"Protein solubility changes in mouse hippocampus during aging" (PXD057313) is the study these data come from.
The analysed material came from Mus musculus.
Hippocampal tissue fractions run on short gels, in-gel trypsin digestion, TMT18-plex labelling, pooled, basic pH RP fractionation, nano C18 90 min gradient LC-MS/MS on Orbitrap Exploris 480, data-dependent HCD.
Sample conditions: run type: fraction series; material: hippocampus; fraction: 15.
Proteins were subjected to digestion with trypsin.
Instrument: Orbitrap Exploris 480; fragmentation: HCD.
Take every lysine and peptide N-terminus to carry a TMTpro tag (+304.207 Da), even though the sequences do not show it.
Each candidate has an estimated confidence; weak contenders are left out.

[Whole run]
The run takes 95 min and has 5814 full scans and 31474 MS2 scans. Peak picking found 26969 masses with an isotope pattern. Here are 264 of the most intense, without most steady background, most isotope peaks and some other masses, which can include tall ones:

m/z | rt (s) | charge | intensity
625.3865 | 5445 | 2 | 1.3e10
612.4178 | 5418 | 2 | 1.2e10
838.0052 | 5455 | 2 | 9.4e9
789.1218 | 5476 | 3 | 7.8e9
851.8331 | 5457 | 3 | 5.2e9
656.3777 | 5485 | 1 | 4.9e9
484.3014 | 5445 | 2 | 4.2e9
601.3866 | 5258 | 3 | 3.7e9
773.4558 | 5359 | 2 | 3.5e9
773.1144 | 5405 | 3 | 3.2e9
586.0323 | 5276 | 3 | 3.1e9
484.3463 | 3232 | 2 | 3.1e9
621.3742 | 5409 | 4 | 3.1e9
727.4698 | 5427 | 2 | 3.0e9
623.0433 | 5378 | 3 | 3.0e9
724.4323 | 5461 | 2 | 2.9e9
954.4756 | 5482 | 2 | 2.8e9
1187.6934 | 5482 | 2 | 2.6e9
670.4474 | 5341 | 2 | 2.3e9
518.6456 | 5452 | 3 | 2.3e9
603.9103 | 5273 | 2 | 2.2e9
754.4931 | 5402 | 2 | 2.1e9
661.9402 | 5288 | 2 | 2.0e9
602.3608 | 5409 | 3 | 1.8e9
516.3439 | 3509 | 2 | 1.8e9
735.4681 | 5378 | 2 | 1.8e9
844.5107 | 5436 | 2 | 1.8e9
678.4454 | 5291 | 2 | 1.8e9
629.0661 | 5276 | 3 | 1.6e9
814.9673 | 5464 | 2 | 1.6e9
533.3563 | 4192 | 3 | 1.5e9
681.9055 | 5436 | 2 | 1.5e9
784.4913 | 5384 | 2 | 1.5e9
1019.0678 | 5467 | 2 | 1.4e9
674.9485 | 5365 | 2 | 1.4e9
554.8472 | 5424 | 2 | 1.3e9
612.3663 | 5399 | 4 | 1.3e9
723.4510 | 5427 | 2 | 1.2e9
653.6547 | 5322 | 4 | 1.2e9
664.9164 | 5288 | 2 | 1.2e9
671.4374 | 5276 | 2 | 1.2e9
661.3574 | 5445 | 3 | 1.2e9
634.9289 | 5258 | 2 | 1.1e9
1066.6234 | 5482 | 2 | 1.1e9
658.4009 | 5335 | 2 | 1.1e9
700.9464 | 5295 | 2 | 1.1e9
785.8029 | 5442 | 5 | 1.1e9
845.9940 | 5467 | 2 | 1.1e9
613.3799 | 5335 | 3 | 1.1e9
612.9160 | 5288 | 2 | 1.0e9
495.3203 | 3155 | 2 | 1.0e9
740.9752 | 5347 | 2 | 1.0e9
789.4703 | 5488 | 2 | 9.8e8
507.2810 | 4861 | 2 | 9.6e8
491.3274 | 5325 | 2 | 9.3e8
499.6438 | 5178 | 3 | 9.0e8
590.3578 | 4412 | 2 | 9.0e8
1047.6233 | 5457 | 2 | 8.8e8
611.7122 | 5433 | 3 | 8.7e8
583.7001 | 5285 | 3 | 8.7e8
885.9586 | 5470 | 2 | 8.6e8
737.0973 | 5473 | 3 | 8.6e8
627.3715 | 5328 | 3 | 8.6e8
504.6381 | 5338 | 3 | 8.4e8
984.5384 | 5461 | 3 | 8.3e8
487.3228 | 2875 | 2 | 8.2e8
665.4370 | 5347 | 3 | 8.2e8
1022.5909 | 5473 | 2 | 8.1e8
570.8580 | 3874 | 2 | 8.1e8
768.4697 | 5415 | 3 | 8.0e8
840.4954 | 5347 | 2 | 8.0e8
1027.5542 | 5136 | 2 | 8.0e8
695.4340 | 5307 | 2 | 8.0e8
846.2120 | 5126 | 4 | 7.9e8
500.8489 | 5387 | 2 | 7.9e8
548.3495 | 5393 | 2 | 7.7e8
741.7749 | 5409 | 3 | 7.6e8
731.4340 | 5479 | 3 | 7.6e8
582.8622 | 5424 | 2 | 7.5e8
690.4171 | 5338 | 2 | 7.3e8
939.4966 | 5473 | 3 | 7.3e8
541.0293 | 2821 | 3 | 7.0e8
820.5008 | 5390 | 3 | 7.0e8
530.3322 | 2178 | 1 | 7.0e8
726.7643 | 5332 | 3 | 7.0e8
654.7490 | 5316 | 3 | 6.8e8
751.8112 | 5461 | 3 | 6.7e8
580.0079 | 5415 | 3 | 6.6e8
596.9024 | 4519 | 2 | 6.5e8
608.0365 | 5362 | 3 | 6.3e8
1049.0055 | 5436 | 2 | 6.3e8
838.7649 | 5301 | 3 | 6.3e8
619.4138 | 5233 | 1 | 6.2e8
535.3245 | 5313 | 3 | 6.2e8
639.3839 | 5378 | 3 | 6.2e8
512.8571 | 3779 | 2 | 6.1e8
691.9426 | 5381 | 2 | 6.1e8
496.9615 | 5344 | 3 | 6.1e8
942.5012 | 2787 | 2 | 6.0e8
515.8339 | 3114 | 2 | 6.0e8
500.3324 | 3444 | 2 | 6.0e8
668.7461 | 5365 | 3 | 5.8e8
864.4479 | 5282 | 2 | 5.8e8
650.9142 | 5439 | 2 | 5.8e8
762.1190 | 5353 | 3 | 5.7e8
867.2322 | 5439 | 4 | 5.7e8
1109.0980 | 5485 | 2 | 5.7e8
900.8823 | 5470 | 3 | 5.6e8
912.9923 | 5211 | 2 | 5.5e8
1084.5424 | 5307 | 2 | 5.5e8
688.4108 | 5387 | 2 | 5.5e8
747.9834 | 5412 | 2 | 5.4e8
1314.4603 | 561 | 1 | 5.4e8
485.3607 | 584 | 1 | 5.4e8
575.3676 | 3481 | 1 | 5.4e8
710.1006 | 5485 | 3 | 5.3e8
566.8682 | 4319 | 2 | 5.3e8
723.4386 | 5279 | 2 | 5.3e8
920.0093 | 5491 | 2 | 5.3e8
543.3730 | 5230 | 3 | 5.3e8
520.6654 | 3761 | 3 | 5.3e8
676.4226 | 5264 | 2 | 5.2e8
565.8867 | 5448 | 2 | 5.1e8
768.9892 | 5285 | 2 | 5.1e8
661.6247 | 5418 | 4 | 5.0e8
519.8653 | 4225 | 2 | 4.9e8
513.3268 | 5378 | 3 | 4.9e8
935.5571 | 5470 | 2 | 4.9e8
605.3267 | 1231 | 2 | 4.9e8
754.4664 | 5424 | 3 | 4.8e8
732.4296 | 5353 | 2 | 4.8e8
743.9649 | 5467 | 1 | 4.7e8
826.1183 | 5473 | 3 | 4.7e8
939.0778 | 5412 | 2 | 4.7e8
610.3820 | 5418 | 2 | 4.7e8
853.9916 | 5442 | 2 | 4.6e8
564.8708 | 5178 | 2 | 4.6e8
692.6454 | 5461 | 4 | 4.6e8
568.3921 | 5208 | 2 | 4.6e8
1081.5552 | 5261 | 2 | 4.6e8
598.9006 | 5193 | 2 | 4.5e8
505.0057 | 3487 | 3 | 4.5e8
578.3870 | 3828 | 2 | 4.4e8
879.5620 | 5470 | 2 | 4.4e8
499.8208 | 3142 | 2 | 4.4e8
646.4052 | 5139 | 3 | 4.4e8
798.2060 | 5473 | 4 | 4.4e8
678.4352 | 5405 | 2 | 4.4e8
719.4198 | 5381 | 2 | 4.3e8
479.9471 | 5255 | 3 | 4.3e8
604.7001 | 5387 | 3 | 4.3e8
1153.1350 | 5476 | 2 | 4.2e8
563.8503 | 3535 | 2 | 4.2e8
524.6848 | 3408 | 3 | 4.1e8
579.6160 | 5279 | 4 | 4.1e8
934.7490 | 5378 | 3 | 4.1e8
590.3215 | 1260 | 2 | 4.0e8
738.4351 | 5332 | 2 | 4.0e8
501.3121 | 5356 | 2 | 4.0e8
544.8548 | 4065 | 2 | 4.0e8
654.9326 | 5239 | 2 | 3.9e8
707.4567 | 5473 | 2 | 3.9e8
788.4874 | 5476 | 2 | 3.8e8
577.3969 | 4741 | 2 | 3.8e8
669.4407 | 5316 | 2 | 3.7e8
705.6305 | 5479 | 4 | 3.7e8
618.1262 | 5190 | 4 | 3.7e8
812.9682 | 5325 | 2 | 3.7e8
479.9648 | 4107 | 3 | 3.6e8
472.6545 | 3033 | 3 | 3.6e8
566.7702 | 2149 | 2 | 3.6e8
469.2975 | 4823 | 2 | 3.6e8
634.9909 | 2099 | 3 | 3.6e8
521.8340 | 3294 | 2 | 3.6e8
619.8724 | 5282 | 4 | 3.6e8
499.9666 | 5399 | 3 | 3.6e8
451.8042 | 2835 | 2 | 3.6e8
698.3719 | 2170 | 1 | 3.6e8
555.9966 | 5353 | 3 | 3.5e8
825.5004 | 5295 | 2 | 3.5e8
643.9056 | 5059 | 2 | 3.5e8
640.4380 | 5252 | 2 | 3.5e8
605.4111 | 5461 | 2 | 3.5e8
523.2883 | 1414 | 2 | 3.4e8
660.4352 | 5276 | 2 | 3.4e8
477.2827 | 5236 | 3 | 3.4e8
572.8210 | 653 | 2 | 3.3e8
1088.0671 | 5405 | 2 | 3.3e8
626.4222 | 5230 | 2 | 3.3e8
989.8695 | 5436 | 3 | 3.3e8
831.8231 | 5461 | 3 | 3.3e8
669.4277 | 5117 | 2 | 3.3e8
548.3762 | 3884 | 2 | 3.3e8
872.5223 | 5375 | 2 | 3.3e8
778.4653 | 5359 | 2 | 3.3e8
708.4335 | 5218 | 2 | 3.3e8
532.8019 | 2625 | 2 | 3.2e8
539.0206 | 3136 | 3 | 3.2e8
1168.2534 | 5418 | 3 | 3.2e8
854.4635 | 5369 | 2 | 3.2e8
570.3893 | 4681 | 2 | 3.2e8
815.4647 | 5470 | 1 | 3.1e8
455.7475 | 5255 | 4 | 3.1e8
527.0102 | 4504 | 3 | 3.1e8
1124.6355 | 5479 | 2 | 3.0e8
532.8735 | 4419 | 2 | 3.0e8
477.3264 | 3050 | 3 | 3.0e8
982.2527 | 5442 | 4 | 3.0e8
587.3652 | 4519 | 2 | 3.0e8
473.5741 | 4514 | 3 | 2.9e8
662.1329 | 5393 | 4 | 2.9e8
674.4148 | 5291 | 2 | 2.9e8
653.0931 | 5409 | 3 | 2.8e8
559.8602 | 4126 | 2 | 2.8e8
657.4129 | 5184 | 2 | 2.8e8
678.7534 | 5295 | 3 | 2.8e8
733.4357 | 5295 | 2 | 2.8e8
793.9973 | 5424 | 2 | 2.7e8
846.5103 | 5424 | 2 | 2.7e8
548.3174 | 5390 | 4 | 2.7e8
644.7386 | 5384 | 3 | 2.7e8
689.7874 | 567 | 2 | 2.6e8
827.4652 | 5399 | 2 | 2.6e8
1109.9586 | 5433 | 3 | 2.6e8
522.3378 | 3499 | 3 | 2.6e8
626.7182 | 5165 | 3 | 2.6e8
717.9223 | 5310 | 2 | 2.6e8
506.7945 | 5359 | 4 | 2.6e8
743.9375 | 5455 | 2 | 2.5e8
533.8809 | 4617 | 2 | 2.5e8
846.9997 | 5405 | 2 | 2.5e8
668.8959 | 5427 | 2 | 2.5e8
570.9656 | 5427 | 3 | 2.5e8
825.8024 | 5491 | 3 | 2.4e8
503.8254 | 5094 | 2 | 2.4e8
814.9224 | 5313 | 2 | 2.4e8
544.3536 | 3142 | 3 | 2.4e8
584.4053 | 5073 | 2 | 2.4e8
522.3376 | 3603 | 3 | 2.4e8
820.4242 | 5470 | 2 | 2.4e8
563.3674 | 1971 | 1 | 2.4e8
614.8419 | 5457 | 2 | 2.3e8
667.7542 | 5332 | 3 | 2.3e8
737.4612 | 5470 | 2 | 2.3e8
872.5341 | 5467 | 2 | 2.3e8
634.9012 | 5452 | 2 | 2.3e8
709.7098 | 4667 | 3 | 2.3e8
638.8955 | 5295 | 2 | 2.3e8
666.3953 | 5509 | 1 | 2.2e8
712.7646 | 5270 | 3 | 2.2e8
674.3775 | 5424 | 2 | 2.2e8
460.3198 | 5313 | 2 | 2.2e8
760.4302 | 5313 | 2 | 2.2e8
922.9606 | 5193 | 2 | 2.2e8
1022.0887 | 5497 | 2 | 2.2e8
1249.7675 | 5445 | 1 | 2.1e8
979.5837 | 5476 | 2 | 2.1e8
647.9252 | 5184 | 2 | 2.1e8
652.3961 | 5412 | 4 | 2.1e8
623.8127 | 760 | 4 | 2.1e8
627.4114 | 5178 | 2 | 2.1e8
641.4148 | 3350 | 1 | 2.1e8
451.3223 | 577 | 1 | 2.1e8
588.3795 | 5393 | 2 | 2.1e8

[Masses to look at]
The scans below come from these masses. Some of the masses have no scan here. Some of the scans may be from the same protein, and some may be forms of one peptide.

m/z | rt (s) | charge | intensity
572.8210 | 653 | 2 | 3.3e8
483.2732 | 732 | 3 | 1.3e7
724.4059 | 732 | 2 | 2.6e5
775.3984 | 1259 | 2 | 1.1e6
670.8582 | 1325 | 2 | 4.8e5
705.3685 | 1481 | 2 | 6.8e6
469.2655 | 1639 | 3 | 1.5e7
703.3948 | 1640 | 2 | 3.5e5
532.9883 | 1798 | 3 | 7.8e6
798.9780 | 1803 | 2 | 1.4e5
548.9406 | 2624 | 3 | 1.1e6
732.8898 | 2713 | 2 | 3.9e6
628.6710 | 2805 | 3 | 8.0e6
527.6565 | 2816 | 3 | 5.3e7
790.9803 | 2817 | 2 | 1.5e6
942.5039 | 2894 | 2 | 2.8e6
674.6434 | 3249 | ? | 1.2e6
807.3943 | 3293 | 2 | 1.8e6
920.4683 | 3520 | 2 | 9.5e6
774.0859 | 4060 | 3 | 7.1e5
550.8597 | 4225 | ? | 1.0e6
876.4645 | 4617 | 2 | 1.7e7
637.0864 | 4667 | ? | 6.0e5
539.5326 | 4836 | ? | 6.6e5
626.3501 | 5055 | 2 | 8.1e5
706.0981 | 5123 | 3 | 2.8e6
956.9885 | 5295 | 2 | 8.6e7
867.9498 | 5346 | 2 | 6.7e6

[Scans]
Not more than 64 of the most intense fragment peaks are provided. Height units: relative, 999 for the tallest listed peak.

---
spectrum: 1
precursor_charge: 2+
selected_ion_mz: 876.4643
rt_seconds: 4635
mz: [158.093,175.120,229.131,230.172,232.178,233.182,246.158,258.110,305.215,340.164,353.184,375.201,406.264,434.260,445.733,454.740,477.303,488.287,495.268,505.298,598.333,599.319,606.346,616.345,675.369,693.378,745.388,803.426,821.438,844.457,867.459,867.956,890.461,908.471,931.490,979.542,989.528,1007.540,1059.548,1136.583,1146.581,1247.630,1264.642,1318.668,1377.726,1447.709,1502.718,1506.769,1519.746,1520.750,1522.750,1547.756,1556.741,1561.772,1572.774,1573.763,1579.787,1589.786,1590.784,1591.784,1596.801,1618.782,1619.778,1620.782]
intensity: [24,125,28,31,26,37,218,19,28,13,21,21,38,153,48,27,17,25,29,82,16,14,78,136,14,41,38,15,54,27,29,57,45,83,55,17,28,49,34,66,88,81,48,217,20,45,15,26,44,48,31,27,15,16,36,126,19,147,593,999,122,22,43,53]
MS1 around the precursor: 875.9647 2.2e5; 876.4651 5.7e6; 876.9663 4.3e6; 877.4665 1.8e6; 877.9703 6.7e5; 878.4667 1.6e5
Identified fragments: {"y1-NH3+": 158.09, "y1+": 175.12, "y2-NH3+": 229.13, "y2+": 246.16, "int EQ": 258.11, "cleaved tag": 305.22, "y3+": 375.20, "a1+": 406.26, "b1+": 434.26, "a2+": 477.30, "y4+": 488.29, "b2+": 505.30, "y5-H2O+": 598.33, "y5-NH3+": 599.32, "b3+": 606.35, "y5+": 616.35, "b4-H2O+": 675.37, "b4+": 693.38, "y6+": 745.39, "b5-H2O+": 803.43, "b5+": 821.44, "y7+": 844.46, "prec-H2O++": 867.46, "prec-NH3++": 867.96, "b6-H2O+": 890.46, "b6+": 908.47, "y8+": 931.49, "a7+": 979.54, "b7-H2O+": 989.53, "b7+": 1007.54, "y9+": 1059.55, "b8+": 1136.58, "y10+": 1146.58, "y11+": 1247.63, "b9+": 1264.64, "y12+": 1318.67, "b10+": 1377.73, "b11+": 1506.77}
Interpretation: EATSQSVEQLEAR 99%

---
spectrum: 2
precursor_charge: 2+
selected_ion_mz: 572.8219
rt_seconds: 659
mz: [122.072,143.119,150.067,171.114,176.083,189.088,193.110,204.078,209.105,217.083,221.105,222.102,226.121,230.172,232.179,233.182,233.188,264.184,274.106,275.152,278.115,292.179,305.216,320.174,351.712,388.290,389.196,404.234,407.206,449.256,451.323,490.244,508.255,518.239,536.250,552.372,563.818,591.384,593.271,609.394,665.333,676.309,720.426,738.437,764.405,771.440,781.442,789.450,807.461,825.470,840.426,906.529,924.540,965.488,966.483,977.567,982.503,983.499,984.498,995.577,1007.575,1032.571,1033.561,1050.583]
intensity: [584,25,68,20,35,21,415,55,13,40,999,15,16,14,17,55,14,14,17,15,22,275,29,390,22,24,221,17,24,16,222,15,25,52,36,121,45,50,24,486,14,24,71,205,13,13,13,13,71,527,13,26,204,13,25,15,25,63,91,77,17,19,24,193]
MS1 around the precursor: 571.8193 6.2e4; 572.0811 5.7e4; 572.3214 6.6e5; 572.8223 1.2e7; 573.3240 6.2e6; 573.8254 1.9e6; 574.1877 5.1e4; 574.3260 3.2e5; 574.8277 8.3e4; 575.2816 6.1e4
Identified fragments: -
Interpretation: no reliable match

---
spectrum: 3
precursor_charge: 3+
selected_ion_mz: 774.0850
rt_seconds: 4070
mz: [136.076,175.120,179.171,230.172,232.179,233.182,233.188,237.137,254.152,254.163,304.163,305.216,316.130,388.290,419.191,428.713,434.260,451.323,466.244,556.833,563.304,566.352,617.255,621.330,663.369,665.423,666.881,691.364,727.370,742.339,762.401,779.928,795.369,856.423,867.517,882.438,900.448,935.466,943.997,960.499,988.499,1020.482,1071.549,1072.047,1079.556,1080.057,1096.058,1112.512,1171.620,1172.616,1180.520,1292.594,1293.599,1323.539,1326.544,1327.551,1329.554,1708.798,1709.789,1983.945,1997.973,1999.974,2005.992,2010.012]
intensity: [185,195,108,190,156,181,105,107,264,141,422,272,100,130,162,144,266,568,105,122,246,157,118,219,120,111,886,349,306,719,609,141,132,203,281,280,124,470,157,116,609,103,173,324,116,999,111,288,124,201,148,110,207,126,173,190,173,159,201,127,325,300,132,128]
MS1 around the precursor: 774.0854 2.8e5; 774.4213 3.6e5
Identified fragments: {"cleaved tag": 305.22, "b1+": 434.26, "y1+": 451.32, "int PRPD": 466.24, "b2+": 563.30, "y2+": 566.35, "b8++": 621.33, "a3+": 663.37, "y3+": 665.42, "y9++": 666.88, "b3+": 691.36, "b10++": 727.37, "b4+": 762.40, "y11++": 779.93, "y5+": 867.52, "b14++": 935.47, "y14++": 944.00, "a6+": 960.50, "b6+": 988.50}
Interpretation: EEQAPEPRPDTTVDK 99%

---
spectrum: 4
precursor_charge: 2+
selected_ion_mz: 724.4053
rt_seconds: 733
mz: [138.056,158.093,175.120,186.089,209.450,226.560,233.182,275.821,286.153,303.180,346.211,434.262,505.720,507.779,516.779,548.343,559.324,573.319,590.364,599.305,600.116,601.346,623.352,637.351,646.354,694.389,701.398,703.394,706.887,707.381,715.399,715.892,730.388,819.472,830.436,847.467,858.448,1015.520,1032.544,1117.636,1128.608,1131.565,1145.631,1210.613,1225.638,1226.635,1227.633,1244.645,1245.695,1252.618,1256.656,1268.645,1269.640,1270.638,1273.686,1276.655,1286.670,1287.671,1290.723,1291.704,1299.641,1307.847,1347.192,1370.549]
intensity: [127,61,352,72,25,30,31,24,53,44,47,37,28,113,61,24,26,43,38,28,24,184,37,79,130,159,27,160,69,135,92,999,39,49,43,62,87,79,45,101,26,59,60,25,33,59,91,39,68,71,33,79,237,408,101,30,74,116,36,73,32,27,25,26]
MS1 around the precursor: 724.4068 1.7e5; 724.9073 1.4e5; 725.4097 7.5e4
Identified fragments: {"y1-NH3+": 158.09, "y1+": 175.12, "int GQ": 186.09, "y2-NH3+": 286.15, "y2+": 303.18, "b1+": 434.26, "y8++": 507.78, "b6++": 516.78, "b7++": 573.32, "b2+": 590.36, "y5+": 601.35, "b8++": 637.35, "b3-NH3+": 701.40, "prec-H2O++": 715.40, "prec-NH3++": 715.89, "y6+": 730.39, "a4+": 819.47, "b4-NH3+": 830.44, "b4+": 847.47, "y7+": 858.45, "b6-NH3+": 1015.52, "b6+": 1032.54, "a7+": 1117.64, "b7-NH3+": 1128.61, "b7+": 1145.63, "a8+": 1245.70, "b8-NH3+": 1256.66, "b8+": 1273.69}
Interpretation: ERQEGQLQR 99%

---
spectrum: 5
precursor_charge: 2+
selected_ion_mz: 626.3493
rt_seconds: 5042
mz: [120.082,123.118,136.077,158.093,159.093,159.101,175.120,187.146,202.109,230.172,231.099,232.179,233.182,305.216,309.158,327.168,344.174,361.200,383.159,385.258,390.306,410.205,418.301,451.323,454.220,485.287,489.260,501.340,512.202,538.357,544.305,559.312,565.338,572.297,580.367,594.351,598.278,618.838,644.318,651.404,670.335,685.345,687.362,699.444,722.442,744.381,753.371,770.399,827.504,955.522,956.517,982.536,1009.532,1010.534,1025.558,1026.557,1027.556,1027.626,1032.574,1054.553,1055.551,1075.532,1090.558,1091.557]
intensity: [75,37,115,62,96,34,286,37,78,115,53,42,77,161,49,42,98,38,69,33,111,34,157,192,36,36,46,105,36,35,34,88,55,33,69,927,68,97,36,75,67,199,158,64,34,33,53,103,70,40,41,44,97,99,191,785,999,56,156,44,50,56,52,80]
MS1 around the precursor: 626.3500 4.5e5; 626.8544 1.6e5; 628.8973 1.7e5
Identified fragments: {"y1-NH3+": 158.09, "W immonium": 159.09, "y1+": 175.12, "cleaved tag": 305.22, "y2-NH3+": 344.17, "y2+": 361.20, "a1+": 390.31, "b1+": 418.30, "y3+": 489.26, "b2-CH4SO+": 501.34, "b2+": 565.34, "y4-H2O+": 572.30, "prec-CH4SO++": 594.35, "y5-NH3+": 670.34, "y5+": 687.36, "b4-CH4SO+": 699.44, "y6-CH4SO+": 770.40, "b5-CH4SO+": 827.50}
Interpretation: LM(+15.99)PTQWR 98%

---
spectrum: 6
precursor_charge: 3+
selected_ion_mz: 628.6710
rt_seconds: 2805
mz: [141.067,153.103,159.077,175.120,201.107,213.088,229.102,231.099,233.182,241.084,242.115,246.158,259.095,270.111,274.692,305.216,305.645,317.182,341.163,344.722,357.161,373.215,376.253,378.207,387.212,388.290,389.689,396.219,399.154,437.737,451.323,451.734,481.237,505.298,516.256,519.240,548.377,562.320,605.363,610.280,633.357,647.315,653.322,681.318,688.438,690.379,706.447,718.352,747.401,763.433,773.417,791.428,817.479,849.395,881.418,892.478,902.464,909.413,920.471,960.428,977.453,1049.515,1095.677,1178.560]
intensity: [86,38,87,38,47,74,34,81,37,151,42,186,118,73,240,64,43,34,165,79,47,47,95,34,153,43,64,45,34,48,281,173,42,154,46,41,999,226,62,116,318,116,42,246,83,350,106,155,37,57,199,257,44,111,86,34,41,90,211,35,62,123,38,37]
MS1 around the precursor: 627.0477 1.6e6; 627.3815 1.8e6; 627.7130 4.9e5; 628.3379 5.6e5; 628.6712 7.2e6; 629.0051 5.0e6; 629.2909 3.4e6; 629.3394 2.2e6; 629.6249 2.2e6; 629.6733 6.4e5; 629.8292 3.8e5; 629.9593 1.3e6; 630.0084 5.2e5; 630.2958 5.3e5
Identified fragments: {"int GT-H2O": 141.07, "int GT": 159.08, "int TE-H2O": 213.09, "int TE": 231.10, "int EE-H2O": 241.08, "int EE": 259.10, "y2++": 274.69, "cleaved tag": 305.22, "y4-H2O++": 344.72, "b1+": 376.25, "y1+": 451.32, "b2+": 505.30, "y2+": 548.38, "b3+": 562.32, "a4+": 605.36, "b4+": 633.36, "y4-H2O+": 688.44, "b5+": 690.38, "y4+": 706.45, "a6+": 763.43, "b6-H2O+": 773.42, "b6+": 791.43, "y5-H2O+": 817.48, "a7+": 892.48, "b7-H2O+": 902.46, "b7+": 920.47, "b8+": 1049.52, "b9+": 1178.56}
Interpretation: AEGAGTEEEGTPK 99%

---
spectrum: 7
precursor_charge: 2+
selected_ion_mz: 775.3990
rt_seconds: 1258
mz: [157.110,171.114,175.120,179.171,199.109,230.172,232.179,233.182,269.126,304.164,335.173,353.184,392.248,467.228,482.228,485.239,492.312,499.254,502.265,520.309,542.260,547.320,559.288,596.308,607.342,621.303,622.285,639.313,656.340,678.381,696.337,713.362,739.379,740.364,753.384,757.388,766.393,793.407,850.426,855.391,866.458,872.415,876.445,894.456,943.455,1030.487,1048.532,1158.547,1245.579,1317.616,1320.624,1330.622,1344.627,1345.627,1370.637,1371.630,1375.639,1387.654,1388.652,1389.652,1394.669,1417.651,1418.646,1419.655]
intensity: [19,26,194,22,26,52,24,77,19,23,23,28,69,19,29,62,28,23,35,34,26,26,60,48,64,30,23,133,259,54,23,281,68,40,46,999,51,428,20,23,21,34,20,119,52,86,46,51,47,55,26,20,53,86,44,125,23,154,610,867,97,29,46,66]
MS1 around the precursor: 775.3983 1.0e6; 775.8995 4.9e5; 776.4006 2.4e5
Identified fragments: {"y1-H2O+": 157.11, "int TP-CO": 171.11, "y1+": 175.12, "int TP": 199.11, "y2+": 304.16, "int TPGP": 353.18, "b1+": 392.25, "int PGPTE": 482.23, "y4-NH3+": 485.24, "a2+": 492.31, "y4+": 502.27, "b2+": 520.31, "y5-NH3+": 542.26, "y5+": 559.29, "b3+": 607.34, "y6-NH3+": 639.31, "y6+": 656.34, "b4+": 678.38, "y7-H2O+": 739.38, "y7-NH3+": 740.36, "y7+": 757.39, "prec-H2O++": 766.39, "b5+": 793.41, "y8-NH3+": 855.39, "a6+": 866.46, "y8+": 872.42, "b6-H2O+": 876.45, "b6+": 894.46, "y9+": 943.46, "y10+": 1030.49, "b8+": 1048.53, "y11+": 1158.55}
Interpretation: SQSADTPGPTER 99%

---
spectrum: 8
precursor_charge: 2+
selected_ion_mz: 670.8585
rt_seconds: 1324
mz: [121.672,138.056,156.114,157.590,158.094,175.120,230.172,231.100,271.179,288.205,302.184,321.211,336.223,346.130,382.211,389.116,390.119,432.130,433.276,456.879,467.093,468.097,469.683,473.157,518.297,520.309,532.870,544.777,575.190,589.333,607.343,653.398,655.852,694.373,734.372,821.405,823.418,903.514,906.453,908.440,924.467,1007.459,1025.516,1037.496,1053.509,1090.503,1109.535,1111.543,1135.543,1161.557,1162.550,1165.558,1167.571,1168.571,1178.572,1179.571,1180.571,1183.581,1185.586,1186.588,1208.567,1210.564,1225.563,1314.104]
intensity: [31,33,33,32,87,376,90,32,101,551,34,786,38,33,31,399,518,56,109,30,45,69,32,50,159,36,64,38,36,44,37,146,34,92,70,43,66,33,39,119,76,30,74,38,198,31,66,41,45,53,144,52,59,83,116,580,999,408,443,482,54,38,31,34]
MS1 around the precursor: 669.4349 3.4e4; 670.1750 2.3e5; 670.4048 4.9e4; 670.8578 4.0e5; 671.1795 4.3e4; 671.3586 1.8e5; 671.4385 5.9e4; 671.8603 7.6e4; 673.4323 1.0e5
Identified fragments: {"y1-NH3+": 158.09, "y1+": 175.12, "y2-NH3+": 271.18, "y2+": 288.21, "b1+": 433.28, "y4+": 518.30, "b2+": 520.31, "b3-H2O+": 589.33, "b3+": 607.34, "b4+": 694.37, "y6+": 734.37, "y7+": 821.41, "b5+": 823.42, "b6-H2O+": 906.45, "y8+": 908.44, "b6+": 924.47, "a7+": 1025.52, "b7+": 1053.51}
Interpretation: QSSSETELR 99%

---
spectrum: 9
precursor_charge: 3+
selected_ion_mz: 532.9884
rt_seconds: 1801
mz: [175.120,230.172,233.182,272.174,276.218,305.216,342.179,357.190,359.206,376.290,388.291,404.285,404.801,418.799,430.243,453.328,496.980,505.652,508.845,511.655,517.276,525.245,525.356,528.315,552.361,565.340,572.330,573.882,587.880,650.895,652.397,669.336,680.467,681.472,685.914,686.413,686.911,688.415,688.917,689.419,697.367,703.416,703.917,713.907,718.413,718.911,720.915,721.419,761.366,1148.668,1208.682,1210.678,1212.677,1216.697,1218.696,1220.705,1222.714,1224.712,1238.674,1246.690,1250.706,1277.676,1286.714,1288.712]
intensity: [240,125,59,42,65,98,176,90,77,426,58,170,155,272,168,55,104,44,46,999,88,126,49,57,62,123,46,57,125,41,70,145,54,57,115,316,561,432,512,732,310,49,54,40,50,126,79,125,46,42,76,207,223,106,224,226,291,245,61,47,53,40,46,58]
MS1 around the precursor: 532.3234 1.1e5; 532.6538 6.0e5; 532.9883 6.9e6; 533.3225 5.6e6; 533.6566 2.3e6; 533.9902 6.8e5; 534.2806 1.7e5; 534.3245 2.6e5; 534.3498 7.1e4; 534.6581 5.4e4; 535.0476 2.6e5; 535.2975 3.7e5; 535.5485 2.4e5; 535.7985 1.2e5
Identified fragments: {"y1+": 175.12, "cleaved tag": 305.22, "y3-NH3+": 342.18, "y3+": 359.21, "a1+": 376.29, "b1+": 404.29, "b2++": 418.80, "y4+": 430.24, "prec-CH4SO+++": 511.66, "y5+": 517.28, "y7-CH4SO+": 697.37, "y7+": 761.37}
Interpretation: VKPM(+15.99)SAPSR 99%

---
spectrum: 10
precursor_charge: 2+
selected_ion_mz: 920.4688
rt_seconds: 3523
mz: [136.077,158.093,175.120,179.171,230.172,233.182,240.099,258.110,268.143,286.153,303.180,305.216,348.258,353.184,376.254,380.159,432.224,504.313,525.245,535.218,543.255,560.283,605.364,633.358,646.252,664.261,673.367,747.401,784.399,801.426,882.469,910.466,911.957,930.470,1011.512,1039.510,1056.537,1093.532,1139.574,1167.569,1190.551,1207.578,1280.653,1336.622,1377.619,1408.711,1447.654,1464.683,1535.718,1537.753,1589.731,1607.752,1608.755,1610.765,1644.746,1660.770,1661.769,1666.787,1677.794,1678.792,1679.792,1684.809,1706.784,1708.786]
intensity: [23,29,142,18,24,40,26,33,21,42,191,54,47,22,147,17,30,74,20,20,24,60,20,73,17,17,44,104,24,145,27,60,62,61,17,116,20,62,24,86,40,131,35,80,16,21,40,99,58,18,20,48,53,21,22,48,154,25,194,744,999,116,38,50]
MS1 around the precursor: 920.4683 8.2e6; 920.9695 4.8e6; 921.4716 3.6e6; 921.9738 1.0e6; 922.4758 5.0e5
Identified fragments: {"Y immonium": 136.08, "y1-NH3+": 158.09, "y1+": 175.12, "int QE-H2O": 240.10, "int QE": 258.11, "y2-NH3+": 286.15, "y2+": 303.18, "cleaved tag": 305.22, "a1+": 348.26, "b1+": 376.25, "y3+": 432.22, "b2+": 504.31, "int QENY": 535.22, "y4-NH3+": 543.26, "y4+": 560.28, "a3+": 605.36, "b3+": 633.36, "y5+": 673.37, "b4+": 747.40, "y6-NH3+": 784.40, "y6+": 801.43, "a5+": 882.47, "b5+": 910.47, "prec-NH3++": 911.96, "y7+": 930.47, "a6+": 1011.51, "b6+": 1039.51, "y8+": 1093.53, "a7+": 1139.57, "b7+": 1167.57, "y9-NH3+": 1190.55, "y9+": 1207.58, "b8+": 1280.65, "y10+": 1336.62, "b9+": 1408.71, "y11-NH3+": 1447.65, "y11+": 1464.68, "b10+": 1537.75}
Interpretation: AQENYEQLQEQR 99%

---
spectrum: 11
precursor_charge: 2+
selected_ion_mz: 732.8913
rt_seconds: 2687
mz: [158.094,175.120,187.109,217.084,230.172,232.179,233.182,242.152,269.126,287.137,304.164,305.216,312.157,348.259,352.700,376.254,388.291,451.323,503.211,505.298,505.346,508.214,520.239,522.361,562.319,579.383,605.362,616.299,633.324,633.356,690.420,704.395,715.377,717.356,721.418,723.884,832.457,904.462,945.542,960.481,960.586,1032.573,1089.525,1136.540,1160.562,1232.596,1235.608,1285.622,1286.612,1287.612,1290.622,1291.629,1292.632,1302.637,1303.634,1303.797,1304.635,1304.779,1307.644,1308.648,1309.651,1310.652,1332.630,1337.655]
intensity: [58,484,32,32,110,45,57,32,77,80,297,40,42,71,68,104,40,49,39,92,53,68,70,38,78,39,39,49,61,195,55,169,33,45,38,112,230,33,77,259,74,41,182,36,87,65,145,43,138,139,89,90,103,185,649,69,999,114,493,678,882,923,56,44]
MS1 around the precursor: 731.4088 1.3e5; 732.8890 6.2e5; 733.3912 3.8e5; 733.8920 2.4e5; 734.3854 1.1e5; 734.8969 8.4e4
Identified fragments: {"y1-NH3+": 158.09, "y1+": 175.12, "y2-NH3+": 287.14, "y2+": 304.16, "cleaved tag": 305.22, "a1+": 348.26, "b1+": 376.25, "y4-NH3+": 503.21, "b2+": 505.30, "y4+": 520.24, "b3+": 562.32, "a4+": 605.36, "y5-NH3+": 616.30, "y5+": 633.32, "b4+": 633.36, "b5+": 704.40, "prec-H2O++": 723.88, "b6+": 832.46, "b7+": 945.54, "y9+": 960.48, "b8+": 1032.57, "y10+": 1089.53}
Interpretation: AEGAAQLSEER 99%

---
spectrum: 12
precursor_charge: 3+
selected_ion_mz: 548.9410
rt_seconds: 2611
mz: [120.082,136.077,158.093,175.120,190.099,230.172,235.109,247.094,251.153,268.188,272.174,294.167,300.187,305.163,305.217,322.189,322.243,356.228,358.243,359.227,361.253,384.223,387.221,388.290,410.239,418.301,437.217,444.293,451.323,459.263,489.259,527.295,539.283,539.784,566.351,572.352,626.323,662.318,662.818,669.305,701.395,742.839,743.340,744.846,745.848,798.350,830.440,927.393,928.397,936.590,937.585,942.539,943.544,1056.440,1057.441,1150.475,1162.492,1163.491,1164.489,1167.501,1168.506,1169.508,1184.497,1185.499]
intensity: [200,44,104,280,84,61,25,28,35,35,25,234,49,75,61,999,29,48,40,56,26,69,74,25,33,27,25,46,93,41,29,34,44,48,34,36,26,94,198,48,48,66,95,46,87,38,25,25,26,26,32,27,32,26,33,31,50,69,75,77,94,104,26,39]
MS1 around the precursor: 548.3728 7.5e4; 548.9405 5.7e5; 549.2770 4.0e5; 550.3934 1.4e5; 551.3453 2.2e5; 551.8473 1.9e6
Identified fragments: {"F immonium": 120.08, "y1-NH3+": 158.09, "y1+": 175.12, "y2-NH3+": 305.16, "cleaved tag": 305.22, "y2+": 322.19, "y3+": 437.22, "b6++": 539.28, "b6++ M+1": 539.78, "b2-NH3+": 572.35, "b8++": 662.32, "y5+": 669.31, "b3-NH3+": 701.40, "y6+": 798.35, "b4-NH3+": 830.44, "y7+": 927.39, "y7+ M+1": 928.40, "y8+": 1056.44, "y8+ M+1": 1057.44, "y9+": 1184.50}
Interpretation: RQEEETMDFR 99%

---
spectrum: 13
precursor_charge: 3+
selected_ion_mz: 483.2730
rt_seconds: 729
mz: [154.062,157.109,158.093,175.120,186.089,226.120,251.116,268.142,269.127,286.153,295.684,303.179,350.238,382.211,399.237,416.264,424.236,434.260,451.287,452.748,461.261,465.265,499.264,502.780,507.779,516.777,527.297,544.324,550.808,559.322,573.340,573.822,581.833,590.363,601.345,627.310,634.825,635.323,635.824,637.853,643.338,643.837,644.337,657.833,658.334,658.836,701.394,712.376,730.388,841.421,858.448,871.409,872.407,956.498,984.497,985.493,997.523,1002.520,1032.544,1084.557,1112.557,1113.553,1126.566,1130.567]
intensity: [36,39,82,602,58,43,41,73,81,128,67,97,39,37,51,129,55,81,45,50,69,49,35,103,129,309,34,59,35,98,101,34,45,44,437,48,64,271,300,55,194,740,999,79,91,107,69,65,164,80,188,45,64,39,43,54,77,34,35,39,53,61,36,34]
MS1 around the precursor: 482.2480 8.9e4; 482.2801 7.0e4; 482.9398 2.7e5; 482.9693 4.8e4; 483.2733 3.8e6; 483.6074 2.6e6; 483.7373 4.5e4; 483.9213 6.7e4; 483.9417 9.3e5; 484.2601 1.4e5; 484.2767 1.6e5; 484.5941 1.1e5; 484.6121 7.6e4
The same neutral mass as scan 4, in a different charge state and at about the same time. Shared peaks include scan 4's b6+, b6++, y1+, y2+, y5+, y6+, y7+ and y8++.
Identified fragments: {"y1-H2O+": 157.11, "y1-NH3+": 158.09, "y1+": 175.12, "int GQ": 186.09, "y2-NH3+": 286.15, "b2++": 295.68, "y2+": 303.18, "y3-NH3+": 399.24, "y3+": 416.26, "b4++": 424.24, "b1+": 434.26, "b5++": 452.75, "y8-NH3++": 499.26, "y8++": 507.78, "b6++": 516.78, "y4-NH3+": 527.30, "y4+": 544.32, "b2-NH3+": 573.34, "b2+": 590.36, "y5+": 601.35, "b3-NH3+": 701.39, "y6-H2O+": 712.38, "y6+": 730.39, "y7-NH3+": 841.42, "y7+": 858.45, "y8-NH3+": 997.52, "b6+": 1032.54}
Interpretation: ERQEGQLQR 99%

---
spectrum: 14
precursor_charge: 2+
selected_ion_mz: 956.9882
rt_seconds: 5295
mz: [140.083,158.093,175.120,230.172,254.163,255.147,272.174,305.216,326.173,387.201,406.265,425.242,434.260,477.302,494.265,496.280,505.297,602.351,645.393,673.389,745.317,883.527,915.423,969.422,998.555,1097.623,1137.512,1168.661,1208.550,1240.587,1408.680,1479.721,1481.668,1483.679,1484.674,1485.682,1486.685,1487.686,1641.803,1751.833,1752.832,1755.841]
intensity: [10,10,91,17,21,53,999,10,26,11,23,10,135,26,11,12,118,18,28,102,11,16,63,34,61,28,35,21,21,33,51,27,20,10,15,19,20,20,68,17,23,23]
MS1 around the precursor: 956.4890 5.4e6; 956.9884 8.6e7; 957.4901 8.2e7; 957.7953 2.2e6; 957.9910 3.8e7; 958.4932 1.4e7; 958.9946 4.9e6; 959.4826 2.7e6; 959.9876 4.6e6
Identified fragments: {"y1-NH3+": 158.09, "y1+": 175.12, "y2-H2O+": 254.16, "y2-NH3+": 255.15, "y2+": 272.17, "cleaved tag": 305.22, "int PLD": 326.17, "y3+": 387.20, "a1+": 406.27, "int PLDV": 425.24, "b1+": 434.26, "a2+": 477.30, "int PAPLD": 494.27, "int PLDVA": 496.28, "b2+": 505.30, "b3+": 602.35, "a4+": 645.39, "b4+": 673.39, "y7+": 745.32, "b6+": 883.53, "y9+": 915.42, "b7+": 998.56, "b8+": 1097.62, "b9+": 1168.66, "y12+": 1240.59, "y14+": 1408.68, "y15+": 1479.72, "b14+": 1641.80}
Interpretation: EAPAPLDVAGGEDDPR 99%

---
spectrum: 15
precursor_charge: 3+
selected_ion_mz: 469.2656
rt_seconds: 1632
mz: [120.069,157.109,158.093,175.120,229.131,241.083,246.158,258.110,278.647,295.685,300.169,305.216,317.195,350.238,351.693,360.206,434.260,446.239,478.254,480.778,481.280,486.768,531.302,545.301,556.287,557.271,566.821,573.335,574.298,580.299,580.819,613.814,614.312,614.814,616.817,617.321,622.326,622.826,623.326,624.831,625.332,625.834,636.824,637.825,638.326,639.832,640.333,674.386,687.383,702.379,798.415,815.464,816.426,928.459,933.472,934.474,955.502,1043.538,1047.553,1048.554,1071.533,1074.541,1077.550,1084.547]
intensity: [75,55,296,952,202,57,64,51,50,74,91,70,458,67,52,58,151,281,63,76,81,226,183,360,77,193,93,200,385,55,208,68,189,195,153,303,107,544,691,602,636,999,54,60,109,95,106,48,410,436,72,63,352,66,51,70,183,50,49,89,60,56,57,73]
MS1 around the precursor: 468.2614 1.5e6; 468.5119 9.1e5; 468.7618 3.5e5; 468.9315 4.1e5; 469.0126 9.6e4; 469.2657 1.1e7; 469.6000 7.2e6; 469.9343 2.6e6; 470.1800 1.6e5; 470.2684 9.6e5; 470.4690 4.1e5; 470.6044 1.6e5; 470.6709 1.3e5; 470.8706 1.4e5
Identified fragments: {"y1-H2O+": 157.11, "y1-NH3+": 158.09, "y1+": 175.12, "y2-NH3+": 229.13, "y2+": 246.16, "int QE": 258.11, "y5-H2O++": 278.65, "b2++": 295.69, "y3-NH3+": 300.17, "cleaved tag": 305.22, "y3+": 317.20, "b3-NH3++": 351.69, "b3++": 360.21, "b1+": 434.26, "y4+": 446.24, "y8-NH3++": 478.25, "b5++": 480.78, "b5++ M+1": 481.28, "y8++": 486.77, "b6++": 545.30, "y5-H2O+": 556.29, "y5-NH3+": 557.27, "b2-NH3+": 573.34, "y5+": 574.30, "b7++": 580.82, "y6+": 687.38, "b3-NH3+": 702.38, "y7-H2O+": 798.42, "b4-NH3+": 815.46, "y7+": 816.43, "y8-NH3+": 955.50}
Interpretation: ERELQEAAR 99%

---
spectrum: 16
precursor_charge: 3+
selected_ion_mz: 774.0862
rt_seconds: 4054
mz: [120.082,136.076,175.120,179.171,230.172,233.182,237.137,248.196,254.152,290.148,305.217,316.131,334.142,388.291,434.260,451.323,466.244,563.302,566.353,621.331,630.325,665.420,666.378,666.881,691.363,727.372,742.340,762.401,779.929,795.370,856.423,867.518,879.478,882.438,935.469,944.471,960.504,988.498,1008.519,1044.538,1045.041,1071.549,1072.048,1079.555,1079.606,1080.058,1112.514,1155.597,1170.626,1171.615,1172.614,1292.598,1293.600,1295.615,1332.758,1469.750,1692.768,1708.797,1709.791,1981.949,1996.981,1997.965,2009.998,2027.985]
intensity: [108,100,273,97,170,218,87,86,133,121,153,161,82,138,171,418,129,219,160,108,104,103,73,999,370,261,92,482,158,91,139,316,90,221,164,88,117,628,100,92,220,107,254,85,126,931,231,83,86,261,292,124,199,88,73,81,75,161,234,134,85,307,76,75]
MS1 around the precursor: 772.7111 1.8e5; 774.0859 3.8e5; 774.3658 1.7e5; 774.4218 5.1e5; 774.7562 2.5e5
Same precursor as scan 3 and at about the same time. Shared peaks include that scan's b10++, b14++, y1+, y2+, y3+, y5+, y9++ and y11++.
Identified fragments: {"cleaved tag": 305.22, "b1+": 434.26, "y1+": 451.32, "int PRPD": 466.24, "b2+": 563.30, "y2+": 566.35, "b8++": 621.33, "y3+": 665.42, "y9++": 666.88, "b3+": 691.36, "b10++": 727.37, "b4+": 762.40, "y11++": 779.93, "y5+": 867.52, "y13++": 879.48, "b14++": 935.47, "a6+": 960.50, "b6+": 988.50, "y7+": 1079.61, "y9+": 1332.76}
Interpretation: EEQAPEPRPDTTVDK 99%

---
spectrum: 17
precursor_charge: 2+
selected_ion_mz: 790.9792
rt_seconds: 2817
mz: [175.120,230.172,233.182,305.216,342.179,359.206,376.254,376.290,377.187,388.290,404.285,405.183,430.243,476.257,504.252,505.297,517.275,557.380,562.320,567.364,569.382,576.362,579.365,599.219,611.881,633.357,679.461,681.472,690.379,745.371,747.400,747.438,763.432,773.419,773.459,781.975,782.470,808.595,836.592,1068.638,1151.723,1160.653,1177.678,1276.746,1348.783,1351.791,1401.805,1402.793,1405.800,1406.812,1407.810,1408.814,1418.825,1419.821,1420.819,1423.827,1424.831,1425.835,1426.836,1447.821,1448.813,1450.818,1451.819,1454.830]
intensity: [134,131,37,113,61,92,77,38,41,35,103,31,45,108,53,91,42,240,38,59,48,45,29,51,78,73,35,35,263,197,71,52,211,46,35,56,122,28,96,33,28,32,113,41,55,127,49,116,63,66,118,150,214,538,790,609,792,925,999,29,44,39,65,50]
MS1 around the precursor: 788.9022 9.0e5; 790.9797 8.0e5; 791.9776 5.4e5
Relative to scan 9, the neutral mass is about 16.00 Da lighter. The peaks in common include scan 9's b1+, y1+, y3+, y4+ and y5+. Shifted by that mass: scan 9's y7+ to 745.37.
Identified fragments: {"y1+": 175.12, "cleaved tag": 305.22, "y3-NH3+": 342.18, "y3+": 359.21, "a1+": 376.29, "b1+": 404.29, "y4+": 430.24, "y5+": 517.28, "b5++": 576.36, "b6++": 611.88, "y7+": 745.37, "prec-H2O++": 781.98, "prec-NH3++": 782.47, "a2+": 808.60, "b2+": 836.59, "b5+": 1151.72, "y8-NH3+": 1160.65, "y8+": 1177.68}
Interpretation: VKPMSAPSR 99%

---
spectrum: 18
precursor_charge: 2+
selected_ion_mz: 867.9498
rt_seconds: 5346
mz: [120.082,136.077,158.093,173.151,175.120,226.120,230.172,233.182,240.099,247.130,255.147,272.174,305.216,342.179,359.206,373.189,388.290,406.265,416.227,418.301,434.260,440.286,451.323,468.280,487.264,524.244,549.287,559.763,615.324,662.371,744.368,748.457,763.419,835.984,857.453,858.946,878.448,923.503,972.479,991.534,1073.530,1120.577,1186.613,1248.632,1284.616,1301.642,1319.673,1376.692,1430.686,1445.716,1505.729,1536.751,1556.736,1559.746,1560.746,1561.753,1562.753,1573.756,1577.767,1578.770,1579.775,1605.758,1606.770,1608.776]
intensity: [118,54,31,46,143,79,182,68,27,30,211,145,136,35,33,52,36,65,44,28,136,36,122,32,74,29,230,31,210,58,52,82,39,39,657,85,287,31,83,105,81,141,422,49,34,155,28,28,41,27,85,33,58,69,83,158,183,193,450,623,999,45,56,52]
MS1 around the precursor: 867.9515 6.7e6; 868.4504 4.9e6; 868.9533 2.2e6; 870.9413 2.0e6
Identified fragments: {"y1-NH3+": 158.09, "y1+": 175.12, "y2-NH3+": 255.15, "y2+": 272.17, "cleaved tag": 305.22, "y3-NH3+": 342.18, "y3+": 359.21, "a1+": 406.27, "y4+": 416.23, "b1+": 434.26, "y5+": 487.26, "b2+": 549.29, "y6+": 615.32, "b3+": 662.37, "y7+": 744.37, "b4+": 763.42, "y8+": 857.45, "prec-H2O++": 858.95, "b5+": 878.45, "y9+": 972.48, "b6+": 991.53, "y10+": 1073.53, "b7+": 1120.58, "y11+": 1186.61, "b8+": 1248.63, "y12-NH3+": 1284.62, "y12+": 1301.64, "b9+": 1319.67, "b10+": 1376.69, "b11-H2O+": 1445.72}
Interpretation: EDLTDLEQAGSPR 99%

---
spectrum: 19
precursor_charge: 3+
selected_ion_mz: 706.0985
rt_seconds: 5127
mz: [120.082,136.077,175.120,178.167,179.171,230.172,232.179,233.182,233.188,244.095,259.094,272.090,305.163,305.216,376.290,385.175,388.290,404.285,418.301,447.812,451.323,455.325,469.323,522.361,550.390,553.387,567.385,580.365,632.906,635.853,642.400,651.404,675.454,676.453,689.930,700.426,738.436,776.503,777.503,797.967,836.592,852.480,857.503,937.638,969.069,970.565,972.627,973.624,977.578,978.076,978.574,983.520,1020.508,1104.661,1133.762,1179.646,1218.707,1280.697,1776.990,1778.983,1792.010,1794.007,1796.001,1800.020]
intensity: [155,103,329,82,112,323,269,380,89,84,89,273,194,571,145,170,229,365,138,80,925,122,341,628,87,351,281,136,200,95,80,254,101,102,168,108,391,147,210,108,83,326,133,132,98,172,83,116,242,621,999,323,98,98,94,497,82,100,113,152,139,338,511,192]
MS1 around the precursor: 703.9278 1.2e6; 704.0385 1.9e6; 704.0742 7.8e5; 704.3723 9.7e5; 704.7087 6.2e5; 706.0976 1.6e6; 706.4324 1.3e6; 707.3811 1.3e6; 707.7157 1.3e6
Identified fragments: {"cleaved tag": 305.22, "a1+": 376.29, "b1+": 404.29, "y1+": 451.32, "b3++": 469.32, "y2+": 522.36, "b5++": 567.39, "b6++": 632.91, "y3+": 651.40, "b7++": 689.93, "prec-NH3+++": 700.43, "y4+": 738.44, "b9++": 797.97, "b2+": 836.59, "y5+": 852.48, "b3+": 937.64, "y6+": 983.52, "b5+": 1133.76, "y8+": 1179.65, "y9+": 1280.70}
Interpretation: VKTPVMNSEAK 99%

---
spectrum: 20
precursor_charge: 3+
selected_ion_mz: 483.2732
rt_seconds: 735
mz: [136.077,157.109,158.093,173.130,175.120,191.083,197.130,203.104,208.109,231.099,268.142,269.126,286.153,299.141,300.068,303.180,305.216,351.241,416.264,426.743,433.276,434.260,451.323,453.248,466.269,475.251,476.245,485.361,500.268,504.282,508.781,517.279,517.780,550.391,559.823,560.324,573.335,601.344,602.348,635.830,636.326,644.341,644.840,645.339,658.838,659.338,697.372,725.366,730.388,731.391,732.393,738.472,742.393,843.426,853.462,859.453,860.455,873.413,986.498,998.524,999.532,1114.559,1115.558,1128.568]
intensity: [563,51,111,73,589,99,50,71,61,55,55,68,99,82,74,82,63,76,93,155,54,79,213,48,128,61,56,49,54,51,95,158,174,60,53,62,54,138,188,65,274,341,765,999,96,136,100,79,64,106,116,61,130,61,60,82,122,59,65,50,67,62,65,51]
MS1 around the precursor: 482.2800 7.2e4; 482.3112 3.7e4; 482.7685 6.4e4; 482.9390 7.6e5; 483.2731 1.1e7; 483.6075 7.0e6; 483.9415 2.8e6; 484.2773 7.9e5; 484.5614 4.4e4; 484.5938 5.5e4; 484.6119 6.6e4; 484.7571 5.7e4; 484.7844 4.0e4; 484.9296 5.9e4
The same precursor as scan 13 and at about the same time. Recurring here: that scan's b1+, y1+, y2+, y3+, y5+ and y6+.
Identified fragments: {"y1-H2O+": 157.11, "y1-NH3+": 158.09, "y1+": 175.12, "y2-NH3+": 286.15, "y2+": 303.18, "cleaved tag": 305.22, "y3+": 416.26, "b1+": 434.26, "b2-NH3+": 573.34, "y5+": 601.34, "y6+": 730.39}
Interpretation: ERQEGQLQR 99%

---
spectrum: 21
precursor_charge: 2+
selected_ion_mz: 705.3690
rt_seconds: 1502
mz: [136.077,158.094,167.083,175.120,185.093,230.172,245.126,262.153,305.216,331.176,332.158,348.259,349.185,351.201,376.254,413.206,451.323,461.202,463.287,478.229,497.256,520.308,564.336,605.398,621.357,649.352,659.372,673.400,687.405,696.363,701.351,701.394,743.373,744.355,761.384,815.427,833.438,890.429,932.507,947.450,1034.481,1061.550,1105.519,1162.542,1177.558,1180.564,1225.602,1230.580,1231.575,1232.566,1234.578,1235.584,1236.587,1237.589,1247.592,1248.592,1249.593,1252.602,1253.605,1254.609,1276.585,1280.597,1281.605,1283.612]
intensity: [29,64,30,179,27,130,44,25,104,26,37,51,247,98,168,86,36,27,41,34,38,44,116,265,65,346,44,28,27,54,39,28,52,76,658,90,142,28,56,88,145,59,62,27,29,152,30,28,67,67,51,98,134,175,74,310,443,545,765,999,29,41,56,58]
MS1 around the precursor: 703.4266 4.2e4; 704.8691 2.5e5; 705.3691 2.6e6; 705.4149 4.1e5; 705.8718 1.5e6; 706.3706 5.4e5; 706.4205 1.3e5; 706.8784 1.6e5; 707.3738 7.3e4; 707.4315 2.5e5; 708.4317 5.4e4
Identified fragments: {"y1-NH3+": 158.09, "y1+": 175.12, "y2-NH3+": 245.13, "y2+": 262.15, "cleaved tag": 305.22, "y3-H2O+": 331.18, "y3-NH3+": 332.16, "a1+": 348.26, "y3+": 349.19, "b1+": 376.25, "int EPSV": 413.21, "y4-NH3+": 461.20, "b2+": 463.29, "y4+": 478.23, "b3+": 520.31, "a4+": 621.36, "b4+": 649.35, "prec-H2O++": 696.36, "y7-H2O+": 743.37, "y7-NH3+": 744.36, "y7+": 761.38, "b6-H2O+": 815.43, "b6+": 833.44, "y8+": 890.43, "b7+": 932.51, "y9+": 947.45, "y10+": 1034.48, "b8+": 1061.55}
Interpretation: ASGEPSVESSR 99%

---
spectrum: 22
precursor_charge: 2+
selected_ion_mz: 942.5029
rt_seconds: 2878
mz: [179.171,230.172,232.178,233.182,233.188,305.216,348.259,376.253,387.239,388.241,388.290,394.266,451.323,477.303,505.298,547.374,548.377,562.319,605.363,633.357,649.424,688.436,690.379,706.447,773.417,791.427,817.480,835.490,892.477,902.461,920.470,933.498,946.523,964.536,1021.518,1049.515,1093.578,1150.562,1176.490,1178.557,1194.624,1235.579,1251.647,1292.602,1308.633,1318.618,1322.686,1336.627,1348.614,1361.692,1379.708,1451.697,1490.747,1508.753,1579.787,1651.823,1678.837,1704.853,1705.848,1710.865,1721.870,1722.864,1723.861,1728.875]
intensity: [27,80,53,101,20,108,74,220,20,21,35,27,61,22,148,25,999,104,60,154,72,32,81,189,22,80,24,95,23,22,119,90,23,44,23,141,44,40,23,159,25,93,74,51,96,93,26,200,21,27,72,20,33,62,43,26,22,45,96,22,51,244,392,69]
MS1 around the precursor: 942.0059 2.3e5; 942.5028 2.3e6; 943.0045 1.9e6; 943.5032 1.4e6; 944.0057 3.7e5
The same neutral mass as scan 6, in a different charge state. Shared peaks include scan 6's b5+, b6+, b7+, b8+, b9+, y1+, y2+ and y4+.
Identified fragments: {"cleaved tag": 305.22, "a1+": 348.26, "b1+": 376.25, "y1+": 451.32, "a2+": 477.30, "b2+": 505.30, "y2+": 548.38, "b3+": 562.32, "a4+": 605.36, "b4+": 633.36, "y3+": 649.42, "y4-H2O+": 688.44, "b5+": 690.38, "y4+": 706.45, "b6-H2O+": 773.42, "b6+": 791.43, "y5-H2O+": 817.48, "y5+": 835.49, "a7+": 892.48, "b7-H2O+": 902.46, "b7+": 920.47, "prec-H2O++": 933.50, "y6-H2O+": 946.52, "y6+": 964.54, "a8+": 1021.52, "b8+": 1049.52, "y7+": 1093.58, "a9+": 1150.56, "b9+": 1178.56, "y8+": 1194.62, "b10+": 1235.58, "y9+": 1251.65, "a11+": 1308.63, "b11-H2O+": 1318.62, "y10+": 1322.69, "b11+": 1336.63, "y11-H2O+": 1361.69, "y11+": 1379.71, "y12-H2O+": 1490.75, "y12+": 1508.75}
Interpretation: AEGAGTEEEGTPK 99%

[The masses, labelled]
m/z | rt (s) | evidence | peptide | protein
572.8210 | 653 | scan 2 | not assigned | -
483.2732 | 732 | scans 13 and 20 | ERQEGQLQR | Ccdc177
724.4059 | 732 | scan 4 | ERQEGQLQR | Ccdc177
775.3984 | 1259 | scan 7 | SQSADTPGPTER | Homer3
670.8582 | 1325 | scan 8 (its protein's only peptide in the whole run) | QSSSETELR | Arpp21 (rests on one peptide)
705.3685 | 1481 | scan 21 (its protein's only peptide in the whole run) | ASGEPSVESSR | Dpysl2 (rests on one peptide)
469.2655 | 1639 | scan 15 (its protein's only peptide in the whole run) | ERELQEAAR | Dbnl (rests on one peptide)
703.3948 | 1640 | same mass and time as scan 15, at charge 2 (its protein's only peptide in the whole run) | ERELQEAAR | Dbnl (rests on one peptide)
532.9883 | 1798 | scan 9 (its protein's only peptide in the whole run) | VKPM(+15.99)SAPSR | Map4 (rests on one peptide)
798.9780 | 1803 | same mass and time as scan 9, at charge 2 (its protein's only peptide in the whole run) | VKPM(+15.99)SAPSR | Map4 (rests on one peptide)
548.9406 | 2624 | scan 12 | RQEEETMDFR | Akt1
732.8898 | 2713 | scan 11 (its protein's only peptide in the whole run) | AEGAAQLSEER | Bcl2l13 (rests on one peptide)
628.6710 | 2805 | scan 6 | AEGAGTEEEGTPK | Basp1
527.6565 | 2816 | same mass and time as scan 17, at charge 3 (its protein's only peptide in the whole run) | VKPMSAPSR | Map4 (rests on one peptide)
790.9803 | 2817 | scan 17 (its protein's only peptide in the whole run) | VKPMSAPSR | Map4 (rests on one peptide)
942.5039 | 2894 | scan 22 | AEGAGTEEEGTPK | Basp1
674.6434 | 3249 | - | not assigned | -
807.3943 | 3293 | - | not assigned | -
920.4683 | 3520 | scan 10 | AQENYEQLQEQR | Ccdc177
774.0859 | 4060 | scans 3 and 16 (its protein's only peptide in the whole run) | EEQAPEPRPDTTVDK | Gpatch1 (rests on one peptide)
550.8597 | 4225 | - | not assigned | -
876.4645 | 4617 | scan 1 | EATSQSVEQLEAR | Homer3
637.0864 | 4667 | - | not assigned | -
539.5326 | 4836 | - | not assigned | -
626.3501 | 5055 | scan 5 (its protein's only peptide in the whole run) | LM(+15.99)PTQWR | Cdc5l (rests on one peptide)
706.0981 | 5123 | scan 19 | VKTPVMNSEAK | Wdr43
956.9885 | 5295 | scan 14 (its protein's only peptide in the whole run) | EAPAPLDVAGGEDDPR | Plcl1 (rests on one peptide)
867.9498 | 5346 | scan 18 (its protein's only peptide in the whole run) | EDLTDLEQAGSPR | Gbf1 (rests on one peptide)

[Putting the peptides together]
- Scans 1 and 7: 2 peptides of Homer protein homolog 3 (Homer3, Q99JP6). These scans cover residues 157-168 and 249-261 of its 356 residues.
- Scans 4, 10, 13 and 20: 2 peptides of Coiled-coil domain-containing protein 177 (Ccdc177, Q3UHB8). These scans cover residues 490-498 and 540-551 of its 706 residues.